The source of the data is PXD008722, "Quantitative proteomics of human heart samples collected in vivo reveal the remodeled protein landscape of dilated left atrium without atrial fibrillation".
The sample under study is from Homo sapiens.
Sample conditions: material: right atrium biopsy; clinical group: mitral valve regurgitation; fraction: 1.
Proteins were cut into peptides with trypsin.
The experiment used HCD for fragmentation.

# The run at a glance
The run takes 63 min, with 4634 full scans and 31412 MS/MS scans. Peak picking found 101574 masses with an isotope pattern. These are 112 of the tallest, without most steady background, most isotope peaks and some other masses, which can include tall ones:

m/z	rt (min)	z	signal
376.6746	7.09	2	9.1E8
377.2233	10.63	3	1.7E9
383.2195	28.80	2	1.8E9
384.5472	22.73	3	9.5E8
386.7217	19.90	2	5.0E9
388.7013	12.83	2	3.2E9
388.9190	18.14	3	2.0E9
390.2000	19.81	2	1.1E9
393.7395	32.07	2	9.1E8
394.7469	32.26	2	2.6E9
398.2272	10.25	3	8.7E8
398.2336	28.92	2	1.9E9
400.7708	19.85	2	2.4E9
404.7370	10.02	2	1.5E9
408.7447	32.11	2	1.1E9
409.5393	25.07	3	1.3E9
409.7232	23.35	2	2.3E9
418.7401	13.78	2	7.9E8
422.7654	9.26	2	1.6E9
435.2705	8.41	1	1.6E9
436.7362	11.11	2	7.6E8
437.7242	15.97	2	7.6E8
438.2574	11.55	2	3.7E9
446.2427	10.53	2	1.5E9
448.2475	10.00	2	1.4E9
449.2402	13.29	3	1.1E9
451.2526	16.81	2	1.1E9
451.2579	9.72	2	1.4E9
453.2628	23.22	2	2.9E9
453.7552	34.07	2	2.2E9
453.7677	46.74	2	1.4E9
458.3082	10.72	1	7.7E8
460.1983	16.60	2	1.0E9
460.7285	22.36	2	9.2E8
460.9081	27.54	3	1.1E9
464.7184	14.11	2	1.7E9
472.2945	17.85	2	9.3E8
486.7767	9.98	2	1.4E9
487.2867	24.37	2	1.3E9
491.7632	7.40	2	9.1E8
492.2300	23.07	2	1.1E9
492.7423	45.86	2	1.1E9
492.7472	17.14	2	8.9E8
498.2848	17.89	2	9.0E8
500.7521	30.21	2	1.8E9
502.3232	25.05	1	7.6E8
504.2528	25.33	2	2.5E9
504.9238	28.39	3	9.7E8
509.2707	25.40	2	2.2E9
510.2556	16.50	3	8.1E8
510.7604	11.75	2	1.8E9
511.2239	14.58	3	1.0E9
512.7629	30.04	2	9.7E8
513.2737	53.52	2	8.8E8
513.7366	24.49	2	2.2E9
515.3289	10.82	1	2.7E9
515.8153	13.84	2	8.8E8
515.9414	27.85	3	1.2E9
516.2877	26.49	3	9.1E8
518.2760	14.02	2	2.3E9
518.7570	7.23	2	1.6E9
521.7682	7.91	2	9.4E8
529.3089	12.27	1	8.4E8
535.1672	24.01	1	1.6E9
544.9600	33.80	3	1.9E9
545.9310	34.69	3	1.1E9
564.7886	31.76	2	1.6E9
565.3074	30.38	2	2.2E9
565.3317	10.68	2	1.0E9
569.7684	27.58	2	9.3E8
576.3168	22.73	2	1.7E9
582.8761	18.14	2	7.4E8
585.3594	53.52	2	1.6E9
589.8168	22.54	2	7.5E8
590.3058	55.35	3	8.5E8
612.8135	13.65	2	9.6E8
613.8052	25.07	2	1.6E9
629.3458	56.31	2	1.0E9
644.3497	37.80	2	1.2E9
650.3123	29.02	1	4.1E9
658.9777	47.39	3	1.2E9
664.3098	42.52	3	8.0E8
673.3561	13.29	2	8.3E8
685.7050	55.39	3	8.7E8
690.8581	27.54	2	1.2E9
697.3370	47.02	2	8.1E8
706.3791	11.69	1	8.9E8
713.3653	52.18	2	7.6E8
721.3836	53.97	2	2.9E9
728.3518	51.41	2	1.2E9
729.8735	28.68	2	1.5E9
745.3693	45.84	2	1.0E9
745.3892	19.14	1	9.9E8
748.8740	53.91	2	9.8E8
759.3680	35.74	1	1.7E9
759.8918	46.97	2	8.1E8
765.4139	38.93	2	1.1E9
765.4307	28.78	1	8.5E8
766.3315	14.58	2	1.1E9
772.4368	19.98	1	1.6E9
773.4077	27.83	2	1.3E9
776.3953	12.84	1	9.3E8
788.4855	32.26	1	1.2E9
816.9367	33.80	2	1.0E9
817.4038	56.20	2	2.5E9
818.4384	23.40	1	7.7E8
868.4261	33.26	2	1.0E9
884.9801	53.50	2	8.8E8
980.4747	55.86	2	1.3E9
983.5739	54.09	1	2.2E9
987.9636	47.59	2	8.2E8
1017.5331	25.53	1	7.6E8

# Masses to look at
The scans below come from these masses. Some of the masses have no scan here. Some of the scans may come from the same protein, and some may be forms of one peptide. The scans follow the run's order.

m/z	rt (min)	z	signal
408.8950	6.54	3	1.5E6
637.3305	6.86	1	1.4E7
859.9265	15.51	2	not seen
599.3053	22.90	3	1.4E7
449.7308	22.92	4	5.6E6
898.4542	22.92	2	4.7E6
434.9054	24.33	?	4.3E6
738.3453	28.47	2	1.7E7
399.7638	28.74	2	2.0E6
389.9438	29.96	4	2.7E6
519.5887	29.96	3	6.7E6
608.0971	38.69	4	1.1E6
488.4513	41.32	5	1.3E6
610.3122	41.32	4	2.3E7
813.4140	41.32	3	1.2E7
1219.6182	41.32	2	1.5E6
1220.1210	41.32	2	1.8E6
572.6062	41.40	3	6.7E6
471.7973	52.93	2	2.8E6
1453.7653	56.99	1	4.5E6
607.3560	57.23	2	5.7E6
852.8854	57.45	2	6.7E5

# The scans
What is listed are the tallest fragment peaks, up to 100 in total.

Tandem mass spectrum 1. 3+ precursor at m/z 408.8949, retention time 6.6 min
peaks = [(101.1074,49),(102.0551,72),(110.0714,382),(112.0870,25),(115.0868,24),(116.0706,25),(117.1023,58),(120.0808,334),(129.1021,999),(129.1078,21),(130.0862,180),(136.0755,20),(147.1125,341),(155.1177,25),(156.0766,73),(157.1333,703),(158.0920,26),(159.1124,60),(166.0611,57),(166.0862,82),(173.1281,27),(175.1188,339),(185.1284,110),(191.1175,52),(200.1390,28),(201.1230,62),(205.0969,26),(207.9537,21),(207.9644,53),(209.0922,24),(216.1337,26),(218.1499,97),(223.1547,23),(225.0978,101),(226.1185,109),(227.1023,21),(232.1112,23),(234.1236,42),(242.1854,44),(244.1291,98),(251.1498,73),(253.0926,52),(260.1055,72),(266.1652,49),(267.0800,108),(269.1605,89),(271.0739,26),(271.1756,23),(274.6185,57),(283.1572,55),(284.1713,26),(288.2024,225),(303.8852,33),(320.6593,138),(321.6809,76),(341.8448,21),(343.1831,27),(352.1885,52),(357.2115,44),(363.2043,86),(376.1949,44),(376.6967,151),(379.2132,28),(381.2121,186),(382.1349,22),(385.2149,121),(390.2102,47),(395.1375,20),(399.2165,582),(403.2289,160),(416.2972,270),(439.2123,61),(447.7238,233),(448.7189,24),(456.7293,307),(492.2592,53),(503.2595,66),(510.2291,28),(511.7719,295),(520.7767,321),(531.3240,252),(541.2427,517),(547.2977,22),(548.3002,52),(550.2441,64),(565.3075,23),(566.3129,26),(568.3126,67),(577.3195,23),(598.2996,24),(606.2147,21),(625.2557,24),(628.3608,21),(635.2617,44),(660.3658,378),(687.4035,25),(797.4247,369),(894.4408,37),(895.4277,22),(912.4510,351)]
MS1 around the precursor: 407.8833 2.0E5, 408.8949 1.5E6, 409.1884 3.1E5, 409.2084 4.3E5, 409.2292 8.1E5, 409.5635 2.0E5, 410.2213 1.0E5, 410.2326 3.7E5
Marked peaks:
101.1074: imm. K
102.0551: imm. E
110.0714: imm. H
112.0870: imm. R-NH3
157.1333: a2
158.0920: y1-NH3
175.1188: y1
185.1284: b2
200.1390: y3-NH3(2+)
216.1337: int KN[Deamidated]-CO
225.0978: int N[Deamidated]H-CO
242.1854: int LK
244.1291: int KN[Deamidated]
253.0926: int N[Deamidated]H
266.1652: y4(2+)
271.1756: y2-NH3
283.1572: b5(2+)
288.2024: y2
321.6809: y5-H2O(2+)
357.2115: int LKN[Deamidated]
382.1349: int N[Deamidated]HE
385.2149: y9(3+)
390.2102: y6-H2O(2+)
399.2165: y6(2+)
416.2972: y3
447.7238: y7-H2O(2+)
456.7293: y7(2+)
510.2291: int KN[Deamidated]HE
511.7719: y8-H2O(2+)
520.7767: y8(2+)
531.3240: y4
547.2977: b5-H2O
565.3075: b5
568.3126: y9-H2O(2+)
577.3195: y9(2+)
660.3658: y5
797.4247: y6
894.4408: y7-H2O
895.4277: y7-NH3
912.4510: y7
Ranked matches:
1) ALKN[Deamidated]HEDKIR [99%]

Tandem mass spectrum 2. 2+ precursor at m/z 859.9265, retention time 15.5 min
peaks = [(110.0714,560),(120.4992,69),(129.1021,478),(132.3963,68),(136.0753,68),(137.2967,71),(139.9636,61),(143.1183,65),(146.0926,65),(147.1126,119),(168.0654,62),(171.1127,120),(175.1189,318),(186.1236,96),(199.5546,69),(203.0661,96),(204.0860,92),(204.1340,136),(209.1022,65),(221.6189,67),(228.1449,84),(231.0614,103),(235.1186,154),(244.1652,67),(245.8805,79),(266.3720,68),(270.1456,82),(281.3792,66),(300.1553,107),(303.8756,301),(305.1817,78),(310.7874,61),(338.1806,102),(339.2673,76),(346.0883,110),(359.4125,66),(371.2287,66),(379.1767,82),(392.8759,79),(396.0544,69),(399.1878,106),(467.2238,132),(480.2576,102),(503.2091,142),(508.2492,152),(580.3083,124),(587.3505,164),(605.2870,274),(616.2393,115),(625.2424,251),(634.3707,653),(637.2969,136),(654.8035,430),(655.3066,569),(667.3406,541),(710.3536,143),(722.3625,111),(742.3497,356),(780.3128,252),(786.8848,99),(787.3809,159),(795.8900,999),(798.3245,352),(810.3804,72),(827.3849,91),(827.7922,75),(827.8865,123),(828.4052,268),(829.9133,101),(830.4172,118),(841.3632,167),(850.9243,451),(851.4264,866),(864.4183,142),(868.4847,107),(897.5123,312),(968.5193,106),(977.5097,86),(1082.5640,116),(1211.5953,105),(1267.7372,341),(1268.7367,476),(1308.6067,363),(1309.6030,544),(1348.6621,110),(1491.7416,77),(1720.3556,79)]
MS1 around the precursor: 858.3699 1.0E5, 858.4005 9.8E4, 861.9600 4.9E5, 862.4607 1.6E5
Marked peaks:
110.0714: imm. H
129.1021: y1-H2O
143.1183: a2
147.1126: y1
171.1127: b2
186.1236: y2-H2O
204.1340: y2
300.1553: b3
305.1817: y3
480.2576: b9-H2O(2+)
508.2492: b5
605.2870: y7
637.2969: b6
710.3536: y14(2+)
742.3497: y8
786.8848: b16(2+)
787.3809: b16(2+) isotope
810.3804: y16(2+)
850.9243: parent-H2O(2+)
851.4264: parent-NH3(2+)
864.4183: b8
968.5193: y10
977.5097: b9
1082.5640: y11
1211.5953: y12
1348.6621: y13
Ranked matches:
1) VAEAHENIIHGS[Formyl]GATGK [80%]
2) something else [20%]

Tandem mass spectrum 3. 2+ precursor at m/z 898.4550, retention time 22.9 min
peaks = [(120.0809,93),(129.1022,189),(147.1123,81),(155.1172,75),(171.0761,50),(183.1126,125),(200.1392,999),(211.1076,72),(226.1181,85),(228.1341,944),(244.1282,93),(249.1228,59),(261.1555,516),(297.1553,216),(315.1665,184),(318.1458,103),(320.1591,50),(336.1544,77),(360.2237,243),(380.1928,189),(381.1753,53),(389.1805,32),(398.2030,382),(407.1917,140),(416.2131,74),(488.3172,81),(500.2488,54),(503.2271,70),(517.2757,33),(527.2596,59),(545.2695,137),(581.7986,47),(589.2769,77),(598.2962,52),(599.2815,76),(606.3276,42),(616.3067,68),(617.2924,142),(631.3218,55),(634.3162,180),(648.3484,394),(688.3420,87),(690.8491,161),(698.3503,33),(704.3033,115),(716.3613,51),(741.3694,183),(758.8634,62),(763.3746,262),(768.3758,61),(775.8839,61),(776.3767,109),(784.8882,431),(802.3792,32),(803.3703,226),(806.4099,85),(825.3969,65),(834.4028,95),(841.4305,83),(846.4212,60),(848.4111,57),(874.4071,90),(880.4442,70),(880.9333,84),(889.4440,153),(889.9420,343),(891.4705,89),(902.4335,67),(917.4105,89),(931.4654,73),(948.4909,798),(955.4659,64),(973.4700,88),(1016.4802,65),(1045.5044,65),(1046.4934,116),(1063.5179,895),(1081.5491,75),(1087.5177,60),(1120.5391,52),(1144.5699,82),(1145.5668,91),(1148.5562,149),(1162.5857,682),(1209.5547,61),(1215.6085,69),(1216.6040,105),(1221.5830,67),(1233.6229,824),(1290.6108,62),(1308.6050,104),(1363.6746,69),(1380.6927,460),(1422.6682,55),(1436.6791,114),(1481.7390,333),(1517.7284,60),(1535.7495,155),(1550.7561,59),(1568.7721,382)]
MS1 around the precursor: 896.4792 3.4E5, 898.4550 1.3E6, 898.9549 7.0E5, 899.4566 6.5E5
Marked peaks:
120.0809: imm. F
129.1022: y1-H2O
147.1123: y1
200.1392: a2
211.1076: b2-NH3
228.1341: b2
244.1282: y2-NH3
249.1228: int TF
261.1555: y2
297.1553: b3-H2O
315.1665: b3
318.1458: int STF-H2O
320.1591: int TFA
336.1544: int STF
360.2237: y3
398.2030: b4-H2O
407.1917: int STFA
416.2131: b4
488.3172: y4
503.2271: int DC[Carbamidomethyl]KV
545.2695: b5-H2O
581.7986: y10(2+)
606.3276: a6
616.3067: b6-H2O
617.2924: b6-NH3
631.3218: y5-NH3
634.3162: b6
648.3484: y5
690.8491: y12(2+)
716.3613: b7-NH3
741.3694: y13(2+)
763.3746: y6
768.3758: b14(2+)
775.8839: y14-H2O(2+)
776.3767: y14-NH3(2+)
784.8882: y14(2+)
825.3969: b15(2+)
841.4305: y15(2+)
848.4111: b8
889.4440: parent-H2O(2+)
889.9420: parent-NH3(2+)
891.4705: y7
931.4654: y8-NH3
948.4909: y8
1045.5044: y9-H2O
1046.4934: y9-NH3
1063.5179: y9
1144.5699: y10-H2O
1145.5668: y10-NH3
1148.5562: b11
1162.5857: y10
1215.6085: y11-H2O
1216.6040: y11-NH3
1233.6229: y11
1363.6746: y12-NH3
1380.6927: y12
1436.6791: b13
1481.7390: y13
1517.7284: b14-H2O
1535.7495: b14
1550.7561: y14-H2O
1568.7721: y14
Ranked matches:
1) NLSTFAVDGKDC[Carbamidomethyl]KVNK [99%]

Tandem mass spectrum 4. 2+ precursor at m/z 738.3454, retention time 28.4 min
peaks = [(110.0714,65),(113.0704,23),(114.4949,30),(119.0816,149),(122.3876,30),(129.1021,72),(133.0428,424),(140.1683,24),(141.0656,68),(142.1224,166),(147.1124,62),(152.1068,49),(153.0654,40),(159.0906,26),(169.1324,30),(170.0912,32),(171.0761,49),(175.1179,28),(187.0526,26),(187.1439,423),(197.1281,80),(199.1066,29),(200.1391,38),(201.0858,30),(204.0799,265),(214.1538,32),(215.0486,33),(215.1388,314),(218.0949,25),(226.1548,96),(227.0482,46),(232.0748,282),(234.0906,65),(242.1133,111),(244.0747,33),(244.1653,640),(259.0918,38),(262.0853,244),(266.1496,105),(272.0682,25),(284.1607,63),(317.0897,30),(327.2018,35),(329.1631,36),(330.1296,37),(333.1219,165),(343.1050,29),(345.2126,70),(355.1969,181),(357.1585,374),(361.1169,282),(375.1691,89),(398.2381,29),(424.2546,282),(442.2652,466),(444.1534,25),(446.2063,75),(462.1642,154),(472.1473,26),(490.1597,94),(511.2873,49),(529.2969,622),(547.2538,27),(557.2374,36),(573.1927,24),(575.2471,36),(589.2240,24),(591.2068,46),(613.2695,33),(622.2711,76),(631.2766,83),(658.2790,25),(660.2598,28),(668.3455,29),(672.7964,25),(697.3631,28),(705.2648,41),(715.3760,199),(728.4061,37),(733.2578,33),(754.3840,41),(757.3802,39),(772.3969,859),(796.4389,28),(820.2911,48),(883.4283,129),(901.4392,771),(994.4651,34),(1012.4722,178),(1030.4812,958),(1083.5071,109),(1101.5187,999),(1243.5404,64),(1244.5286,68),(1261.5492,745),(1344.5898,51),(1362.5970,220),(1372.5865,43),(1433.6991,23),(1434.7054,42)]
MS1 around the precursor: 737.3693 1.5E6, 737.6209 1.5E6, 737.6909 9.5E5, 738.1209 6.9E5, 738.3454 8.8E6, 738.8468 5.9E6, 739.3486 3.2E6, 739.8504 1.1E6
Marked peaks:
129.1021: y1-H2O
133.0428: imm. C(cam)
147.1124: y1
159.0906: imm. W
187.1439: a2
197.1281: b2-H2O
199.1066: int PT
201.0858: int AE
204.0799: int C[Carbamidomethyl]A-CO
215.1388: b2
226.1548: y2-H2O
232.0748: int C[Carbamidomethyl]A
234.0906: int TC[Carbamidomethyl]-CO
244.0747: int TC[Carbamidomethyl]-H2O
244.1653: y2
259.0918: int EE
262.0853: int TC[Carbamidomethyl]
327.2018: y3-H2O
330.1296: int AEE
333.1219: int TC[Carbamidomethyl]A
343.1050: int C[Carbamidomethyl]AE-H2O
345.2126: y3
357.1585: b3-H2O
361.1169: int C[Carbamidomethyl]AE
375.1691: b3
424.2546: y4-H2O
442.2652: y4
446.2063: b4
462.1642: int TC[Carbamidomethyl]AE
490.1597: int C[Carbamidomethyl]AEE
511.2873: y5-H2O
529.2969: y5
547.2538: a5
557.2374: b5-H2O
575.2471: b5
622.2711: y11-H2O(2+)
631.2766: y11(2+)
672.7964: y12-H2O(2+)
697.3631: y6-H2O
715.3760: y6
754.3840: y7-H2O
772.3969: y7
883.4283: y8-H2O
901.4392: y8
1012.4722: y9-H2O
1030.4812: y9
1083.5071: y10-H2O
1101.5187: y10
1243.5404: y11-H2O
1244.5286: y11-NH3
1261.5492: y11
1344.5898: y12-H2O
1362.5970: y12
Ranked matches:
1) ITC[Carbamidomethyl]AEEGWSPTPK [99%]

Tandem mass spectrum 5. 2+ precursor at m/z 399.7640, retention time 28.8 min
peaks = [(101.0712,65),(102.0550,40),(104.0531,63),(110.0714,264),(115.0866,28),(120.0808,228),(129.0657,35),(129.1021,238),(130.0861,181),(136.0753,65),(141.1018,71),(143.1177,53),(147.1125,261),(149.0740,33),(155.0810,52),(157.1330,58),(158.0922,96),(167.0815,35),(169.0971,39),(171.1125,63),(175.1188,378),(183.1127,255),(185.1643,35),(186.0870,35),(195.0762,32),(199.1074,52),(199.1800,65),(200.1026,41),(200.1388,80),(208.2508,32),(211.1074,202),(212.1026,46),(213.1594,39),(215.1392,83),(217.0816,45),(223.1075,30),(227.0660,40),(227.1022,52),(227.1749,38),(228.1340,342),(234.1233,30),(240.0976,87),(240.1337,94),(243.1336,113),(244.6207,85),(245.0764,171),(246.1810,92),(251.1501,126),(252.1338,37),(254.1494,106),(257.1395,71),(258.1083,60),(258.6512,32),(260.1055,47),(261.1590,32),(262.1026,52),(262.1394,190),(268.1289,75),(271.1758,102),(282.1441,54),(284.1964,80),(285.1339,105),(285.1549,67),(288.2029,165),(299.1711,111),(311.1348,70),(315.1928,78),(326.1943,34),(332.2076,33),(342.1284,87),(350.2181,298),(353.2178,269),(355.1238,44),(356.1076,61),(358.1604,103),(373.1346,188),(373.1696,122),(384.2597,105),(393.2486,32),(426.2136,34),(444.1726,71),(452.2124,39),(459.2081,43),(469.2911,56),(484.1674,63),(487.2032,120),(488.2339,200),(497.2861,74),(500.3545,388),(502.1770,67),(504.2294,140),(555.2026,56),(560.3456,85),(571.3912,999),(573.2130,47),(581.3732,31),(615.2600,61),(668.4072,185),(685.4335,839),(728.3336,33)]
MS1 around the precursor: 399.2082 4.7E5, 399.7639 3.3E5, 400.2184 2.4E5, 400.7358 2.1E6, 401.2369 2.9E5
Marked peaks:
158.0922: y1-NH3
175.1188: y1
200.1388: a2
211.1074: b2-NH3
228.1340: b2
271.1758: a3
282.1441: b3-NH3
284.1964: int AVL
285.1549: int NAV
288.2029: y2
299.1711: b3
384.2597: y3-NH3
500.3545: y4
571.3912: y5
668.4072: y6-NH3
685.4335: y6
Ranked matches:
1) LNAVLIR [80%]
2) something else [20%]

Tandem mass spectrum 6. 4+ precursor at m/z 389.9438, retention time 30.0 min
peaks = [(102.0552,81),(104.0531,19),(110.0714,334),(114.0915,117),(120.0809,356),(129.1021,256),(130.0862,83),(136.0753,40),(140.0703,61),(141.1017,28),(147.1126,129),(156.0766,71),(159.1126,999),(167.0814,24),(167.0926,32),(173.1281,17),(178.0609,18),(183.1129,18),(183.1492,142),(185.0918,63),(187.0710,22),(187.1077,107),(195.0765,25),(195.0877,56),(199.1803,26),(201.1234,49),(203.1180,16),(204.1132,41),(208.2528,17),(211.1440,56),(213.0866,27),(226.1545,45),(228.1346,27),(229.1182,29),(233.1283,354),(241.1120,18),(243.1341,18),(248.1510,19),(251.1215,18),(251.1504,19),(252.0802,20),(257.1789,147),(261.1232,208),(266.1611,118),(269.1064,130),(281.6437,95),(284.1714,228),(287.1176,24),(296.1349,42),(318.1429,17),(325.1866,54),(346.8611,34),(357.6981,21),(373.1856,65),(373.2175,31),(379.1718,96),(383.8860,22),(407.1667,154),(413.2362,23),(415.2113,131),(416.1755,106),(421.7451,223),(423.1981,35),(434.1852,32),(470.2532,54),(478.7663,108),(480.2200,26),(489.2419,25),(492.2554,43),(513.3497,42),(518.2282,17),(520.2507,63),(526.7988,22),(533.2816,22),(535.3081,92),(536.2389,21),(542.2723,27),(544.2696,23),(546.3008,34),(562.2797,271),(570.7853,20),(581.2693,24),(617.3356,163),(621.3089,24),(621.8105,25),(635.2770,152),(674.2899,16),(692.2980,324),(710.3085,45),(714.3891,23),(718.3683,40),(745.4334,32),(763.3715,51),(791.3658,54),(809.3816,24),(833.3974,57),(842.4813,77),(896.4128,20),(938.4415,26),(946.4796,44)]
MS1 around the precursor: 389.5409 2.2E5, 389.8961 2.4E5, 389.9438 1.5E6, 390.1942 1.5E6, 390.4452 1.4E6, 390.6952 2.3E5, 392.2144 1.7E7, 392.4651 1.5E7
Marked peaks:
102.0552: imm. E
104.0531: imm. M
110.0714: imm. H
120.0809: imm. F
129.1021: y1-H2O
130.0862: y1-NH3
147.1126: y1
159.1126: a2
187.1077: b2
266.1611: y2-H2O
281.6437: y4(2+)
284.1714: y2
296.1349: int TGH
415.2113: y3
416.1755: int FMH
423.1981: int GHLD
489.2419: b10-H2O(2+)
542.2723: y9(2+)
544.2696: y4-H2O
562.2797: y4
570.7853: y10(2+)
621.3089: y11(2+)
621.8105: y11(2+) isotope
718.3683: y6
833.3974: y7
896.4128: b9
946.4796: y8
Ranked matches:
1) SVETGHLDGVFMHK [99%]

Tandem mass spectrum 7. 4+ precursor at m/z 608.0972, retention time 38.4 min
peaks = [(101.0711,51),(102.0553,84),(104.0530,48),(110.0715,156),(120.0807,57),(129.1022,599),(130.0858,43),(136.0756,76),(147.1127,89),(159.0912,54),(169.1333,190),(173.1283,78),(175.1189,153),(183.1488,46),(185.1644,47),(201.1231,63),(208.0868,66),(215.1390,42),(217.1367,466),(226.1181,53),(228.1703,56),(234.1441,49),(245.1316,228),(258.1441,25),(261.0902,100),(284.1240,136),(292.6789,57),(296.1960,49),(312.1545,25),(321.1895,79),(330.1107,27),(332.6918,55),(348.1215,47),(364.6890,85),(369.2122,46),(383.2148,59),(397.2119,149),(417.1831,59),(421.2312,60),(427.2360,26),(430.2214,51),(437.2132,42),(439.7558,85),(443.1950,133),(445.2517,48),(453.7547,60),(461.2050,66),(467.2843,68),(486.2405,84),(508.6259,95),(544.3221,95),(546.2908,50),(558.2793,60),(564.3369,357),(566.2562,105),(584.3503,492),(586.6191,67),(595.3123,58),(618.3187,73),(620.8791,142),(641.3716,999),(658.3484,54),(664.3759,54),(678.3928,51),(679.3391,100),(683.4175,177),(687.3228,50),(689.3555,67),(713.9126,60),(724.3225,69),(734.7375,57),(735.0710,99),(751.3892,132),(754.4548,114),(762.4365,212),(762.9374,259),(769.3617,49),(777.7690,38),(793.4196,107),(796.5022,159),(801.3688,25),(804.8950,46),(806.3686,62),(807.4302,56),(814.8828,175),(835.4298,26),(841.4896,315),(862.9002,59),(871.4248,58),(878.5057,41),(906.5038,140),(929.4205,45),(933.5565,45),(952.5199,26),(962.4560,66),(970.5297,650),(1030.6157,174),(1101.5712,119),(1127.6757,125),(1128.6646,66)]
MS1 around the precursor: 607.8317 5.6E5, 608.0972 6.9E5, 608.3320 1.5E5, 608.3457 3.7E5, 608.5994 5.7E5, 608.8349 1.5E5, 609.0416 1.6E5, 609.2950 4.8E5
Marked peaks:
102.0553: imm. E
110.0715: imm. H
175.1189: y1
228.1703: b2
284.1240: int PAD
292.6789: y5(2+)
332.6918: b6(2+)
397.2119: b7(2+)
437.2132: int LEGH
445.2517: int LPPH
453.7547: b8(2+)
467.2843: y8(2+)
508.6259: y14(3+)
544.3221: int PPHLV
564.3369: y10(2+)
584.3503: y5
595.3123: b11(2+)
620.8791: y11(2+)
641.3716: int PPHLVP
664.3759: b6
678.3928: y12(2+)
683.4175: y6
713.9126: y13(2+)
734.7375: y20(3+)
735.0710: y20(3+) isotope
762.4365: y14(2+)
762.9374: y14(2+) isotope
793.4196: b7
796.5022: y7
878.5057: a8
906.5038: b8
933.5565: y8
1030.6157: y9
1127.6757: y10
Ranked matches:
1) VKLEGHELPADLPPHLVPPSKR [99%]

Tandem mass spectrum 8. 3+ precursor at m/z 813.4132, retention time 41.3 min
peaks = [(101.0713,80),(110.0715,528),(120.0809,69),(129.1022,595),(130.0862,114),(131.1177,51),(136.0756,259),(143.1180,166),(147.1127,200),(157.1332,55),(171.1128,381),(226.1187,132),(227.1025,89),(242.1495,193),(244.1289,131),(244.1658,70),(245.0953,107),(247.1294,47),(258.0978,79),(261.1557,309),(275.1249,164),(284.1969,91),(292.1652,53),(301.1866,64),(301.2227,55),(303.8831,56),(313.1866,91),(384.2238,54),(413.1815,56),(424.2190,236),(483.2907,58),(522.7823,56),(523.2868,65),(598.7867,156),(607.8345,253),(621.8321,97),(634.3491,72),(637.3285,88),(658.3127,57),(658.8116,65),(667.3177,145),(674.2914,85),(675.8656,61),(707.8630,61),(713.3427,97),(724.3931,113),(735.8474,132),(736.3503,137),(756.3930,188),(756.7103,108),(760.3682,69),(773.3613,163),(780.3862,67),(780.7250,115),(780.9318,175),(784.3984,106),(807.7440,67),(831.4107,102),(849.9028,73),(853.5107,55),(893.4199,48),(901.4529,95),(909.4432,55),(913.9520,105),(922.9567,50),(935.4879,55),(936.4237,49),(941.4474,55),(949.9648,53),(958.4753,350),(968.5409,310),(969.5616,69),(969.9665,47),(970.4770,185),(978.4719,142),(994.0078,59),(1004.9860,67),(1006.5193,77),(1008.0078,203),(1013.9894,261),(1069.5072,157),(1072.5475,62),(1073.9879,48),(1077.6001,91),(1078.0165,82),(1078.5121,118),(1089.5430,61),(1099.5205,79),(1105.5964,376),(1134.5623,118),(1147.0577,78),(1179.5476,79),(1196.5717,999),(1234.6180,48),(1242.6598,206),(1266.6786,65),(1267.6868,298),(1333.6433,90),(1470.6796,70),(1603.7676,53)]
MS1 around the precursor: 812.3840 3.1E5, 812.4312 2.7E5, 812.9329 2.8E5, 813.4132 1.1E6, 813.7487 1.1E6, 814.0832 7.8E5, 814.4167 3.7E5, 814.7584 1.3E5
Marked peaks:
101.0713: imm. Q
110.0715: imm. H
120.0809: imm. F
129.1022: y1-H2O
130.0862: y1-NH3
136.0756: imm. Y
143.1180: a2
147.1127: y1
171.1128: b2
227.1025: int PE
242.1495: int LQ
244.1289: y2-NH3
247.1294: int HH-CO
261.1557: y2
275.1249: int HH
284.1969: b3
313.1866: int ALQ
384.2238: int ALQA
413.1815: int PEW
424.2190: y3
483.2907: b5
523.2868: y4
598.7867: y9(2+)
621.8321: b11(2+)
637.3285: y5
658.3127: y10-H2O(2+)
658.8116: y10-NH3(2+)
667.3177: y10(2+)
674.2914: int PEWFN
735.8474: y11(2+)
736.3503: y11(2+) isotope
756.7103: y18(3+)
773.3613: int PEWFNV
780.3862: y19(3+)
780.7250: y19(3+) isotope
784.3984: y6
807.7440: parent-NH3(3+)
849.9028: y13(2+)
853.5107: b8
901.4529: b15(2+)
913.9520: y14(2+)
949.9648: b16-NH3(2+)
958.4753: b16(2+)
968.5409: b9
969.9665: y15-NH3(2+)
970.4770: y7
978.4719: y15(2+)
1004.9860: y16-H2O(2+)
1008.0078: b17(2+)
1013.9894: y16(2+)
1069.5072: y17-NH3(2+)
1077.6001: a10
1078.0165: y17(2+)
1078.5121: y17(2+) isotope
1089.5430: b18(2+)
1099.5205: y8
1105.5964: b10
1134.5623: y18(2+)
1179.5476: y9-NH3
1196.5717: y9
1242.6598: b11
1470.6796: y11
Ranked matches:
1) VALQAEKLDHHPEWFNVYNK [99%]

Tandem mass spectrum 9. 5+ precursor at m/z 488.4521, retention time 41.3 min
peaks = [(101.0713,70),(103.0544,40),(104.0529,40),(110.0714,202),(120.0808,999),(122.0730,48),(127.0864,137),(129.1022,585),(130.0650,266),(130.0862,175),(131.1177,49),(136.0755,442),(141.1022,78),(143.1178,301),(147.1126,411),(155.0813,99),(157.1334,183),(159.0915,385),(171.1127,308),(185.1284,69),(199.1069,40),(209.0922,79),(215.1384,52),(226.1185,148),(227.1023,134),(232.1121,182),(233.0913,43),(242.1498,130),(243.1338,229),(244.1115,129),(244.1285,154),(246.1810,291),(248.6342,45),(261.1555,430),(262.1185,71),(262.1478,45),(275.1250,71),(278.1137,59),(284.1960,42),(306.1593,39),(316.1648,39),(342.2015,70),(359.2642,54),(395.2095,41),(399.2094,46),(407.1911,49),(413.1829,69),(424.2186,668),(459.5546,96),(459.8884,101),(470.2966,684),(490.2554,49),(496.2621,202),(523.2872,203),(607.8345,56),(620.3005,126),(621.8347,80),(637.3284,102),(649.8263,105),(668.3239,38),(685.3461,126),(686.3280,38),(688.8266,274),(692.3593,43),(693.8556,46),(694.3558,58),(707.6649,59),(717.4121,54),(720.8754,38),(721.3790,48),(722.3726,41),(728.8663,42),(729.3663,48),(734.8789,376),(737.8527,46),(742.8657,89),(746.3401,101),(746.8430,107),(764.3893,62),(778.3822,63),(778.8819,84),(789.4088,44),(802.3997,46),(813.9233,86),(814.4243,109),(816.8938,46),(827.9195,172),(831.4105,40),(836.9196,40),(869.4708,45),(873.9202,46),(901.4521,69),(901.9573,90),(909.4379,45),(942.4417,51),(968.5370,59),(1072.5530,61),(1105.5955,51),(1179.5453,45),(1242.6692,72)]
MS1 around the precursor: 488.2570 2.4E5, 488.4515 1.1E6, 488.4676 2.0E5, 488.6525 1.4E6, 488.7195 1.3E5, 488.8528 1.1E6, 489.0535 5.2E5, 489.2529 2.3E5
The same neutral mass as scan 8, at another charge and at about the same time. Shared peaks include that scan's b11, b11(2+), b15(2+), y1, y2, y3, y4 and y5.
Marked peaks:
101.0713: imm. Q
110.0714: imm. H
120.0808: imm. F
129.1022: y1-H2O
130.0862: y1-NH3
136.0755: imm. Y
143.1178: a2
147.1126: y1
157.1334: int AL-CO
159.0915: imm. W
171.1127: b2
185.1284: int AL
199.1069: int PE-CO
209.0922: int PE-H2O
227.1023: int PE
242.1498: int LQ
244.1285: y2-NH3
261.1555: y2
262.1185: int FN
262.1478: y4(2+)
275.1250: int HH
278.1137: int YN
284.1960: b3
407.1911: y3-NH3
413.1829: int PEW
424.2186: y3
490.2554: b13(3+)
523.2872: y4
620.3005: y5-NH3
621.8347: b11(2+)
637.3284: y5
734.8789: b13(2+)
827.9195: b14(2+)
901.4521: b15(2+)
901.9573: b15(2+) isotope
968.5370: b9
1105.5955: b10
1179.5453: y9-NH3
1242.6692: b11
Ranked matches:
1) VALQAEKLDHHPEWFNVYNK [99%]

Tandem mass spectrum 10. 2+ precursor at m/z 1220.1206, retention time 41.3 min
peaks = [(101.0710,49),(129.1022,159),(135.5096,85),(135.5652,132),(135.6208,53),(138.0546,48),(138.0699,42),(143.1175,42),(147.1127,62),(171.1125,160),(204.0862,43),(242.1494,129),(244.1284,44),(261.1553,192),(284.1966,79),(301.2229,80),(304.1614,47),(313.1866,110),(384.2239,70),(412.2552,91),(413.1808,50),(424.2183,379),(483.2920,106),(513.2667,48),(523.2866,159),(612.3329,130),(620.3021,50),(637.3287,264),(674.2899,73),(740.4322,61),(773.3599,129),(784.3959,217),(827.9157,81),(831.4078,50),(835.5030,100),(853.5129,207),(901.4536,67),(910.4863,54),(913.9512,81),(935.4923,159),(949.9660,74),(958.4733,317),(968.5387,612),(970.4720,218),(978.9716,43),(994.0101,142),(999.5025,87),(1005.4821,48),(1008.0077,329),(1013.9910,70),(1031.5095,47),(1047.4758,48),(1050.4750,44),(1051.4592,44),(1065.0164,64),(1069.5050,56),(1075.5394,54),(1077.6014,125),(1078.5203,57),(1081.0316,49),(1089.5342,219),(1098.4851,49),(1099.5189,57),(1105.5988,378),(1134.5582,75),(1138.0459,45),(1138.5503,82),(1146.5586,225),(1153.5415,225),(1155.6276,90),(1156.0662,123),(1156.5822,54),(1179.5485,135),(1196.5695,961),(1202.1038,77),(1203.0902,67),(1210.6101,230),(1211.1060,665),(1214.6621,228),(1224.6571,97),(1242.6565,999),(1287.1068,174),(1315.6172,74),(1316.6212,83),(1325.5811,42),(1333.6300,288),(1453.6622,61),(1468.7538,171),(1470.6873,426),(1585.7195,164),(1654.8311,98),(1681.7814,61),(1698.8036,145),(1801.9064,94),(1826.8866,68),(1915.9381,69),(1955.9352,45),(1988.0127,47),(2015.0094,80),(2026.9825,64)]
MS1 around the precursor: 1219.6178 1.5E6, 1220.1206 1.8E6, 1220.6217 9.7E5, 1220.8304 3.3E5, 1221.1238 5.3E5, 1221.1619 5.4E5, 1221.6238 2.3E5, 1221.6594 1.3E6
Marked peaks:
101.0710: imm. Q
129.1022: y1-H2O
143.1175: a2
147.1127: y1
171.1125: b2
242.1494: int LQ
244.1284: y2-NH3
261.1553: y2
284.1966: b3
313.1866: int ALQ
384.2239: int ALQA
412.2552: b4
413.1808: int PEW
424.2183: y3
483.2920: b5
523.2866: y4
612.3329: b6
620.3021: y5-NH3
637.3287: y5
674.2899: int PEWFN
740.4322: b7
773.3599: int PEWFNV
784.3959: y6
827.9157: b14(2+)
835.5030: b8-H2O
853.5129: b8
901.4536: b15(2+)
913.9512: y14(2+)
949.9660: b16-NH3(2+)
958.4733: b16(2+)
968.5387: b9
970.4720: y7
999.5025: b17-NH3(2+)
1005.4821: y16-NH3(2+)
1008.0077: b17(2+)
1013.9910: y16(2+)
1069.5050: y17-NH3(2+)
1077.6014: a10
1081.0316: b18-NH3(2+)
1089.5342: b18(2+)
1099.5189: y8
1105.5988: b10
1134.5582: y18(2+)
1138.0459: b19-NH3(2+)
1138.5503: b19-NH3(2+) isotope
1146.5586: b19(2+)
1179.5485: y9-NH3
1196.5695: y9
1210.6101: parent-H2O(2+)
1211.1060: parent-NH3(2+)
1214.6621: a11
1224.6571: b11-H2O
1242.6565: b11
1315.6172: y10-H2O
1316.6212: y10-H2O isotope
1333.6300: y10
1453.6622: y11-NH3
1468.7538: b13
1470.6873: y11
1585.7195: y12
1654.8311: b14
1681.7814: y13-NH3
1698.8036: y13
1801.9064: b15
1826.8866: y14
1915.9381: b16
1955.9352: y15
2015.0094: b17
2026.9825: y16
Ranked matches:
1) VALQAEKLDHHPEWFNVYNK as its M+1 isotope [99%]

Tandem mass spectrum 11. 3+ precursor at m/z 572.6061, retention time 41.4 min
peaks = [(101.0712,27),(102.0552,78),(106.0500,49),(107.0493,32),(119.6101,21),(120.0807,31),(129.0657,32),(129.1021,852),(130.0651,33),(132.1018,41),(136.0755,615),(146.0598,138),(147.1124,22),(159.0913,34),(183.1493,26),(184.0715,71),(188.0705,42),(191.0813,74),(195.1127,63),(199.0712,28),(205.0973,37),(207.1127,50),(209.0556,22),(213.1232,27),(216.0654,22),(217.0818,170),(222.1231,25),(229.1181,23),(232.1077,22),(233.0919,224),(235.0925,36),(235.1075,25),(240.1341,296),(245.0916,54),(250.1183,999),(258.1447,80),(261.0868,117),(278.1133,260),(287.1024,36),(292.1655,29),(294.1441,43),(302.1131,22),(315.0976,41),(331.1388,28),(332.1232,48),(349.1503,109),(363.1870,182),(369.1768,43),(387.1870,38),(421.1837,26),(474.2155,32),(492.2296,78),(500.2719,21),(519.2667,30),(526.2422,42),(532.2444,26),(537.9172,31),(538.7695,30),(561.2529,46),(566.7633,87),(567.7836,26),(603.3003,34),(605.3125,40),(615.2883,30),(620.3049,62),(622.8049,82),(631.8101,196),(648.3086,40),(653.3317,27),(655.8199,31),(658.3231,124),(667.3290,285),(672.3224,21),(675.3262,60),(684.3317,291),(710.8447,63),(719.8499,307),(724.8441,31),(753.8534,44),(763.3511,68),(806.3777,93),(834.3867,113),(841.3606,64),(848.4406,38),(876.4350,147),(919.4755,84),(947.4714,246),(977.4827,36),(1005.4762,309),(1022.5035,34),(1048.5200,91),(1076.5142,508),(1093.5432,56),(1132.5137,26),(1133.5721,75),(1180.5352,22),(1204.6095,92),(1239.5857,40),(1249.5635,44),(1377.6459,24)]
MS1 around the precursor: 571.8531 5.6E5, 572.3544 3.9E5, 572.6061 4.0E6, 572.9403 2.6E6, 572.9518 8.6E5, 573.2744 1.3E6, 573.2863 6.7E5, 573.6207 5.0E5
Marked peaks:
102.0552: imm. E
106.0500: y1
136.0755: imm. Y
159.0913: imm. W
217.0818: y2-H2O
235.0925: y2
250.1183: a2
261.0868: b2-NH3
278.1133: b2
331.1388: b3-H2O
332.1232: b3-NH3
349.1503: b3
363.1870: y3
369.1768: int EKE-H2O
387.1870: int EKE
474.2155: y4-H2O
492.2296: y4
500.2719: int LEKE
538.7695: y8(2+)
605.3125: y5
620.3049: y9(2+)
655.8199: y10(2+)
675.3262: y11-H2O(2+)
684.3317: y11(2+)
710.8447: y12-H2O(2+)
719.8499: y12(2+)
Ranked matches:
1) NYAGAYREWLEKES [99%]

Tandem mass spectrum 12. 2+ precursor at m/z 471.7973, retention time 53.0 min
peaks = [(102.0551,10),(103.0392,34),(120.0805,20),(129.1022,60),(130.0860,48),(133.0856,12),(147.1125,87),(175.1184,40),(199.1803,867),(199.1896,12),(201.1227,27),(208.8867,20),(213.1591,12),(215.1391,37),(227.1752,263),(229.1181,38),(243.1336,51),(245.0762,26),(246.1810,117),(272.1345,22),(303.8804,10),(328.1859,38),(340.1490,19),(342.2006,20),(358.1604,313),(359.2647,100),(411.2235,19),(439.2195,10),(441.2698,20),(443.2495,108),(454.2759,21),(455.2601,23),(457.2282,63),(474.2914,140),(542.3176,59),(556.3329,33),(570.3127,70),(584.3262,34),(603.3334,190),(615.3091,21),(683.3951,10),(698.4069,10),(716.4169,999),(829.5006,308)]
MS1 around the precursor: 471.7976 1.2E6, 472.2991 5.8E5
Marked peaks:
102.0551: imm. E
129.1022: y1-H2O
130.0860: y1-NH3
147.1125: y1
199.1803: a2
201.1227: int DL-CO
213.1591: int LV
215.1391: int LE-CO
227.1752: b2
229.1181: int DL
243.1336: int LE
245.0762: int ED
246.1810: y2
328.1859: int DLV
340.1490: int LED-H2O
358.1604: int LED
359.2647: y3
457.2282: int EDLV
474.2914: y4
556.3329: a5
584.3262: b5
603.3334: y5
698.4069: y6-H2O
716.4169: y6
829.5006: y7
Ranked matches:
1) LLLEDLVK [99%]

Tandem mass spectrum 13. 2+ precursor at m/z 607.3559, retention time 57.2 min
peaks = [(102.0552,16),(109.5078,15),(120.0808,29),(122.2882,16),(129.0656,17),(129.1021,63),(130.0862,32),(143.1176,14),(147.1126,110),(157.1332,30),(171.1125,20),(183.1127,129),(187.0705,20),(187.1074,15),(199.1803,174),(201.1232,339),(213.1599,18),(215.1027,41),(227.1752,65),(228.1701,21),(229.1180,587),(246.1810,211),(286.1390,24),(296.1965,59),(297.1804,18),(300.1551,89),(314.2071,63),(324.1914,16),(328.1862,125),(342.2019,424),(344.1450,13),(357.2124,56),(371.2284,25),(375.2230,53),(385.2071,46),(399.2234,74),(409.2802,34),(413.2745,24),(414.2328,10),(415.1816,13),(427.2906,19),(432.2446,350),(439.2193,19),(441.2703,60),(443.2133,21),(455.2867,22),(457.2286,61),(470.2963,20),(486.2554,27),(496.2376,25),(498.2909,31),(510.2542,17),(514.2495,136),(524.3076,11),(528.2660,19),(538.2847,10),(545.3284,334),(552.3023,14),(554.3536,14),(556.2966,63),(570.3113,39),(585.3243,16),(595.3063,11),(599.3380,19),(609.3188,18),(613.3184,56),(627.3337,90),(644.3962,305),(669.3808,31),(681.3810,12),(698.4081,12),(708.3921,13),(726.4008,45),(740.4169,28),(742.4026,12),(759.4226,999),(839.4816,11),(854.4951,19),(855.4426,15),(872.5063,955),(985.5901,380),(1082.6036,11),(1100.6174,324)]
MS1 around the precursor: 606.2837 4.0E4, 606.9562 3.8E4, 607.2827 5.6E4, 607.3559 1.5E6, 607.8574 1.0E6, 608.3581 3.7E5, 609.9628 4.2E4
Marked peaks:
102.0552: imm. E
129.1021: y1-H2O
130.0862: y1-NH3
143.1176: int LG-CO
147.1126: y1
171.1125: int LG
187.0705: int GE
187.1074: int DV-CO
199.1803: int IL-CO
201.1232: a2
213.1599: int VL
215.1027: int DV
227.1752: int IL
228.1701: y2-H2O
229.1180: b2
246.1810: y2
286.1390: int GEV
300.1551: int LGE
314.2071: a3
324.1914: b3-H2O
328.1862: int LDV
342.2019: b3
357.2124: y3-H2O
375.2230: y3
385.2071: int DVLG
399.2234: int VLGE
414.2328: y4-H2O
427.2906: a4
432.2446: y4
441.2703: int ILDV
455.2867: b4
457.2286: int DILD
545.3284: y5
552.3023: b5-H2O
570.3113: b5
644.3962: y6
669.3808: b6
742.4026: y7-NH3
759.4226: y7
839.4816: b8
854.4951: y8-H2O
872.5063: y8
985.5901: y9
1082.6036: y10-H2O
1100.6174: y10
Ranked matches:
1) LDILDVLGEVK [99%]

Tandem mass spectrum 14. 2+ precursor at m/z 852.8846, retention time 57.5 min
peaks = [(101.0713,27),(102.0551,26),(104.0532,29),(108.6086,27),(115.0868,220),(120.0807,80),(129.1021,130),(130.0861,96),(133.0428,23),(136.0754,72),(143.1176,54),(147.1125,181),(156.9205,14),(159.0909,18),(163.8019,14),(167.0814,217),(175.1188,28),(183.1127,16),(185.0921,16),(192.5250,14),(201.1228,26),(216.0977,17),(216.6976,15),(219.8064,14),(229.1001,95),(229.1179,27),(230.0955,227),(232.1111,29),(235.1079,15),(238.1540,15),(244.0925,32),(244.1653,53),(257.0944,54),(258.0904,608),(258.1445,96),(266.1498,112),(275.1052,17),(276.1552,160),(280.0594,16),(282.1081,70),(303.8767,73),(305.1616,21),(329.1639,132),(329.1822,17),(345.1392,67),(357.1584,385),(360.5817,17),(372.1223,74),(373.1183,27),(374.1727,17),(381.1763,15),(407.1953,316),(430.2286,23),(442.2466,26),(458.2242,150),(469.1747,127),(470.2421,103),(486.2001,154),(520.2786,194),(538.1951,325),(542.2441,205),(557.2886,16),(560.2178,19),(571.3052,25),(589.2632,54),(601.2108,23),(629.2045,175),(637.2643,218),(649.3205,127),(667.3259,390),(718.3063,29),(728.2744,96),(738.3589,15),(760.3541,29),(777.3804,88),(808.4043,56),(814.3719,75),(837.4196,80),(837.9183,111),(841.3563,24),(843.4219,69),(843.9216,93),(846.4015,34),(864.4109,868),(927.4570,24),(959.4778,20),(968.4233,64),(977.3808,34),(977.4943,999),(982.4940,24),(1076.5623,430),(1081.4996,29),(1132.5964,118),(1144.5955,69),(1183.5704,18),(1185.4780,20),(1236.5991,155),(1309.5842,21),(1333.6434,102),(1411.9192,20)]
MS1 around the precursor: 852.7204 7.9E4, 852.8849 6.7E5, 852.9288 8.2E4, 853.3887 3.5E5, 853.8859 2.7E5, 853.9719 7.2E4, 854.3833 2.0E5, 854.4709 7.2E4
Marked peaks:
101.0713: imm. Q
102.0551: imm. E
104.0532: imm. M
129.1021: y1-H2O
130.0861: y1-NH3
133.0428: imm. C(cam)
147.1125: y1
183.1127: int IS-H2O
201.1228: int IS
216.0977: int SQ
229.1001: a2
229.1179: int LD
230.0955: int PC[Carbamidomethyl]-CO
257.0944: b2
258.0904: int PC[Carbamidomethyl]
258.1445: y2-H2O
276.1552: y2
329.1822: int ISQ
345.1392: int SQE
357.1584: int PC[Carbamidomethyl]V
372.1223: b3
373.1183: int DPC[Carbamidomethyl]
374.1727: int EIM
407.1953: y3
458.2242: int ISQE
469.1747: b4
470.2421: int PC[Carbamidomethyl]VI
486.2001: int LDPC[Carbamidomethyl]
520.2786: y4
601.2108: a5
629.2045: b5
649.3205: y5
667.3259: y11(2+)
728.2744: b6
760.3541: y6-NH3
777.3804: y6
841.3563: b7
846.4015: y7-H2O
864.4109: y7
959.4778: y8-H2O
977.4943: y8
1076.5623: y9
1185.4780: b10
1236.5991: y10
1333.6434: y11
Ranked matches:
1) C[Pyro-carbamidomethyl]LDPC[Carbamidomethyl]VISQEIMEK [75%]
2) something else [25%]

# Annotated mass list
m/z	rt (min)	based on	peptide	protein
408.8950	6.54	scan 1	ALKN[Deamidated]HEDKIR	EHD1
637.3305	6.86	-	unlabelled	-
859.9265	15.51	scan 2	VAEAHENIIHGS[Formyl]GATGK (uncertain)	CRYZ, if the peptide is right
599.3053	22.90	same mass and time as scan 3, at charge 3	NLSTFAVDGKDC[Carbamidomethyl]KVNK	GATD3
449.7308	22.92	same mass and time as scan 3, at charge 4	NLSTFAVDGKDC[Carbamidomethyl]KVNK	GATD3
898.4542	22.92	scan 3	NLSTFAVDGKDC[Carbamidomethyl]KVNK	GATD3
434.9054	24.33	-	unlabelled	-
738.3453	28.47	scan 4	ITC[Carbamidomethyl]AEEGWSPTPK	CFHR2
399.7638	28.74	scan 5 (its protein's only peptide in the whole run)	LNAVLIR (uncertain)	ARHGEF11, if the peptide is right (rests on one peptide)
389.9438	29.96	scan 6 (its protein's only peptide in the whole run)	SVETGHLDGVFMHK	TNIK (or a close relative) (rests on one peptide)
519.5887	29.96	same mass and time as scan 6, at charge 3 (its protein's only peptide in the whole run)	SVETGHLDGVFMHK	TNIK (or a close relative) (rests on one peptide)
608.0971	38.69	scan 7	VKLEGHELPADLPPHLVPPSKR	EHD1
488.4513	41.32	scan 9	VALQAEKLDHHPEWFNVYNK	PCBD1
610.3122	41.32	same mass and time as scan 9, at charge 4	VALQAEKLDHHPEWFNVYNK	PCBD1
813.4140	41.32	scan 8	VALQAEKLDHHPEWFNVYNK	PCBD1
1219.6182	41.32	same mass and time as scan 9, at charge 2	VALQAEKLDHHPEWFNVYNK	PCBD1
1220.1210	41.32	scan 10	VALQAEKLDHHPEWFNVYNK as its M+1 isotope	PCBD1
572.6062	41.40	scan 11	NYAGAYREWLEKES	TSTD1
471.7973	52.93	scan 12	LLLEDLVK	ACACA
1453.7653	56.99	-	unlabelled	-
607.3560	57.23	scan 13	LDILDVLGEVK	ADSS1
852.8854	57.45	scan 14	C[Pyro-carbamidomethyl]LDPC[Carbamidomethyl]VISQEIMEK (uncertain)	CFHR2, if the peptide is right

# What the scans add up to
- Scans 1 and 7: 2 peptides of EH domain-containing protein 1 (EHD1, Q9H4M9). These scans cover residues 206-215 and 510-531 of its 534 residues.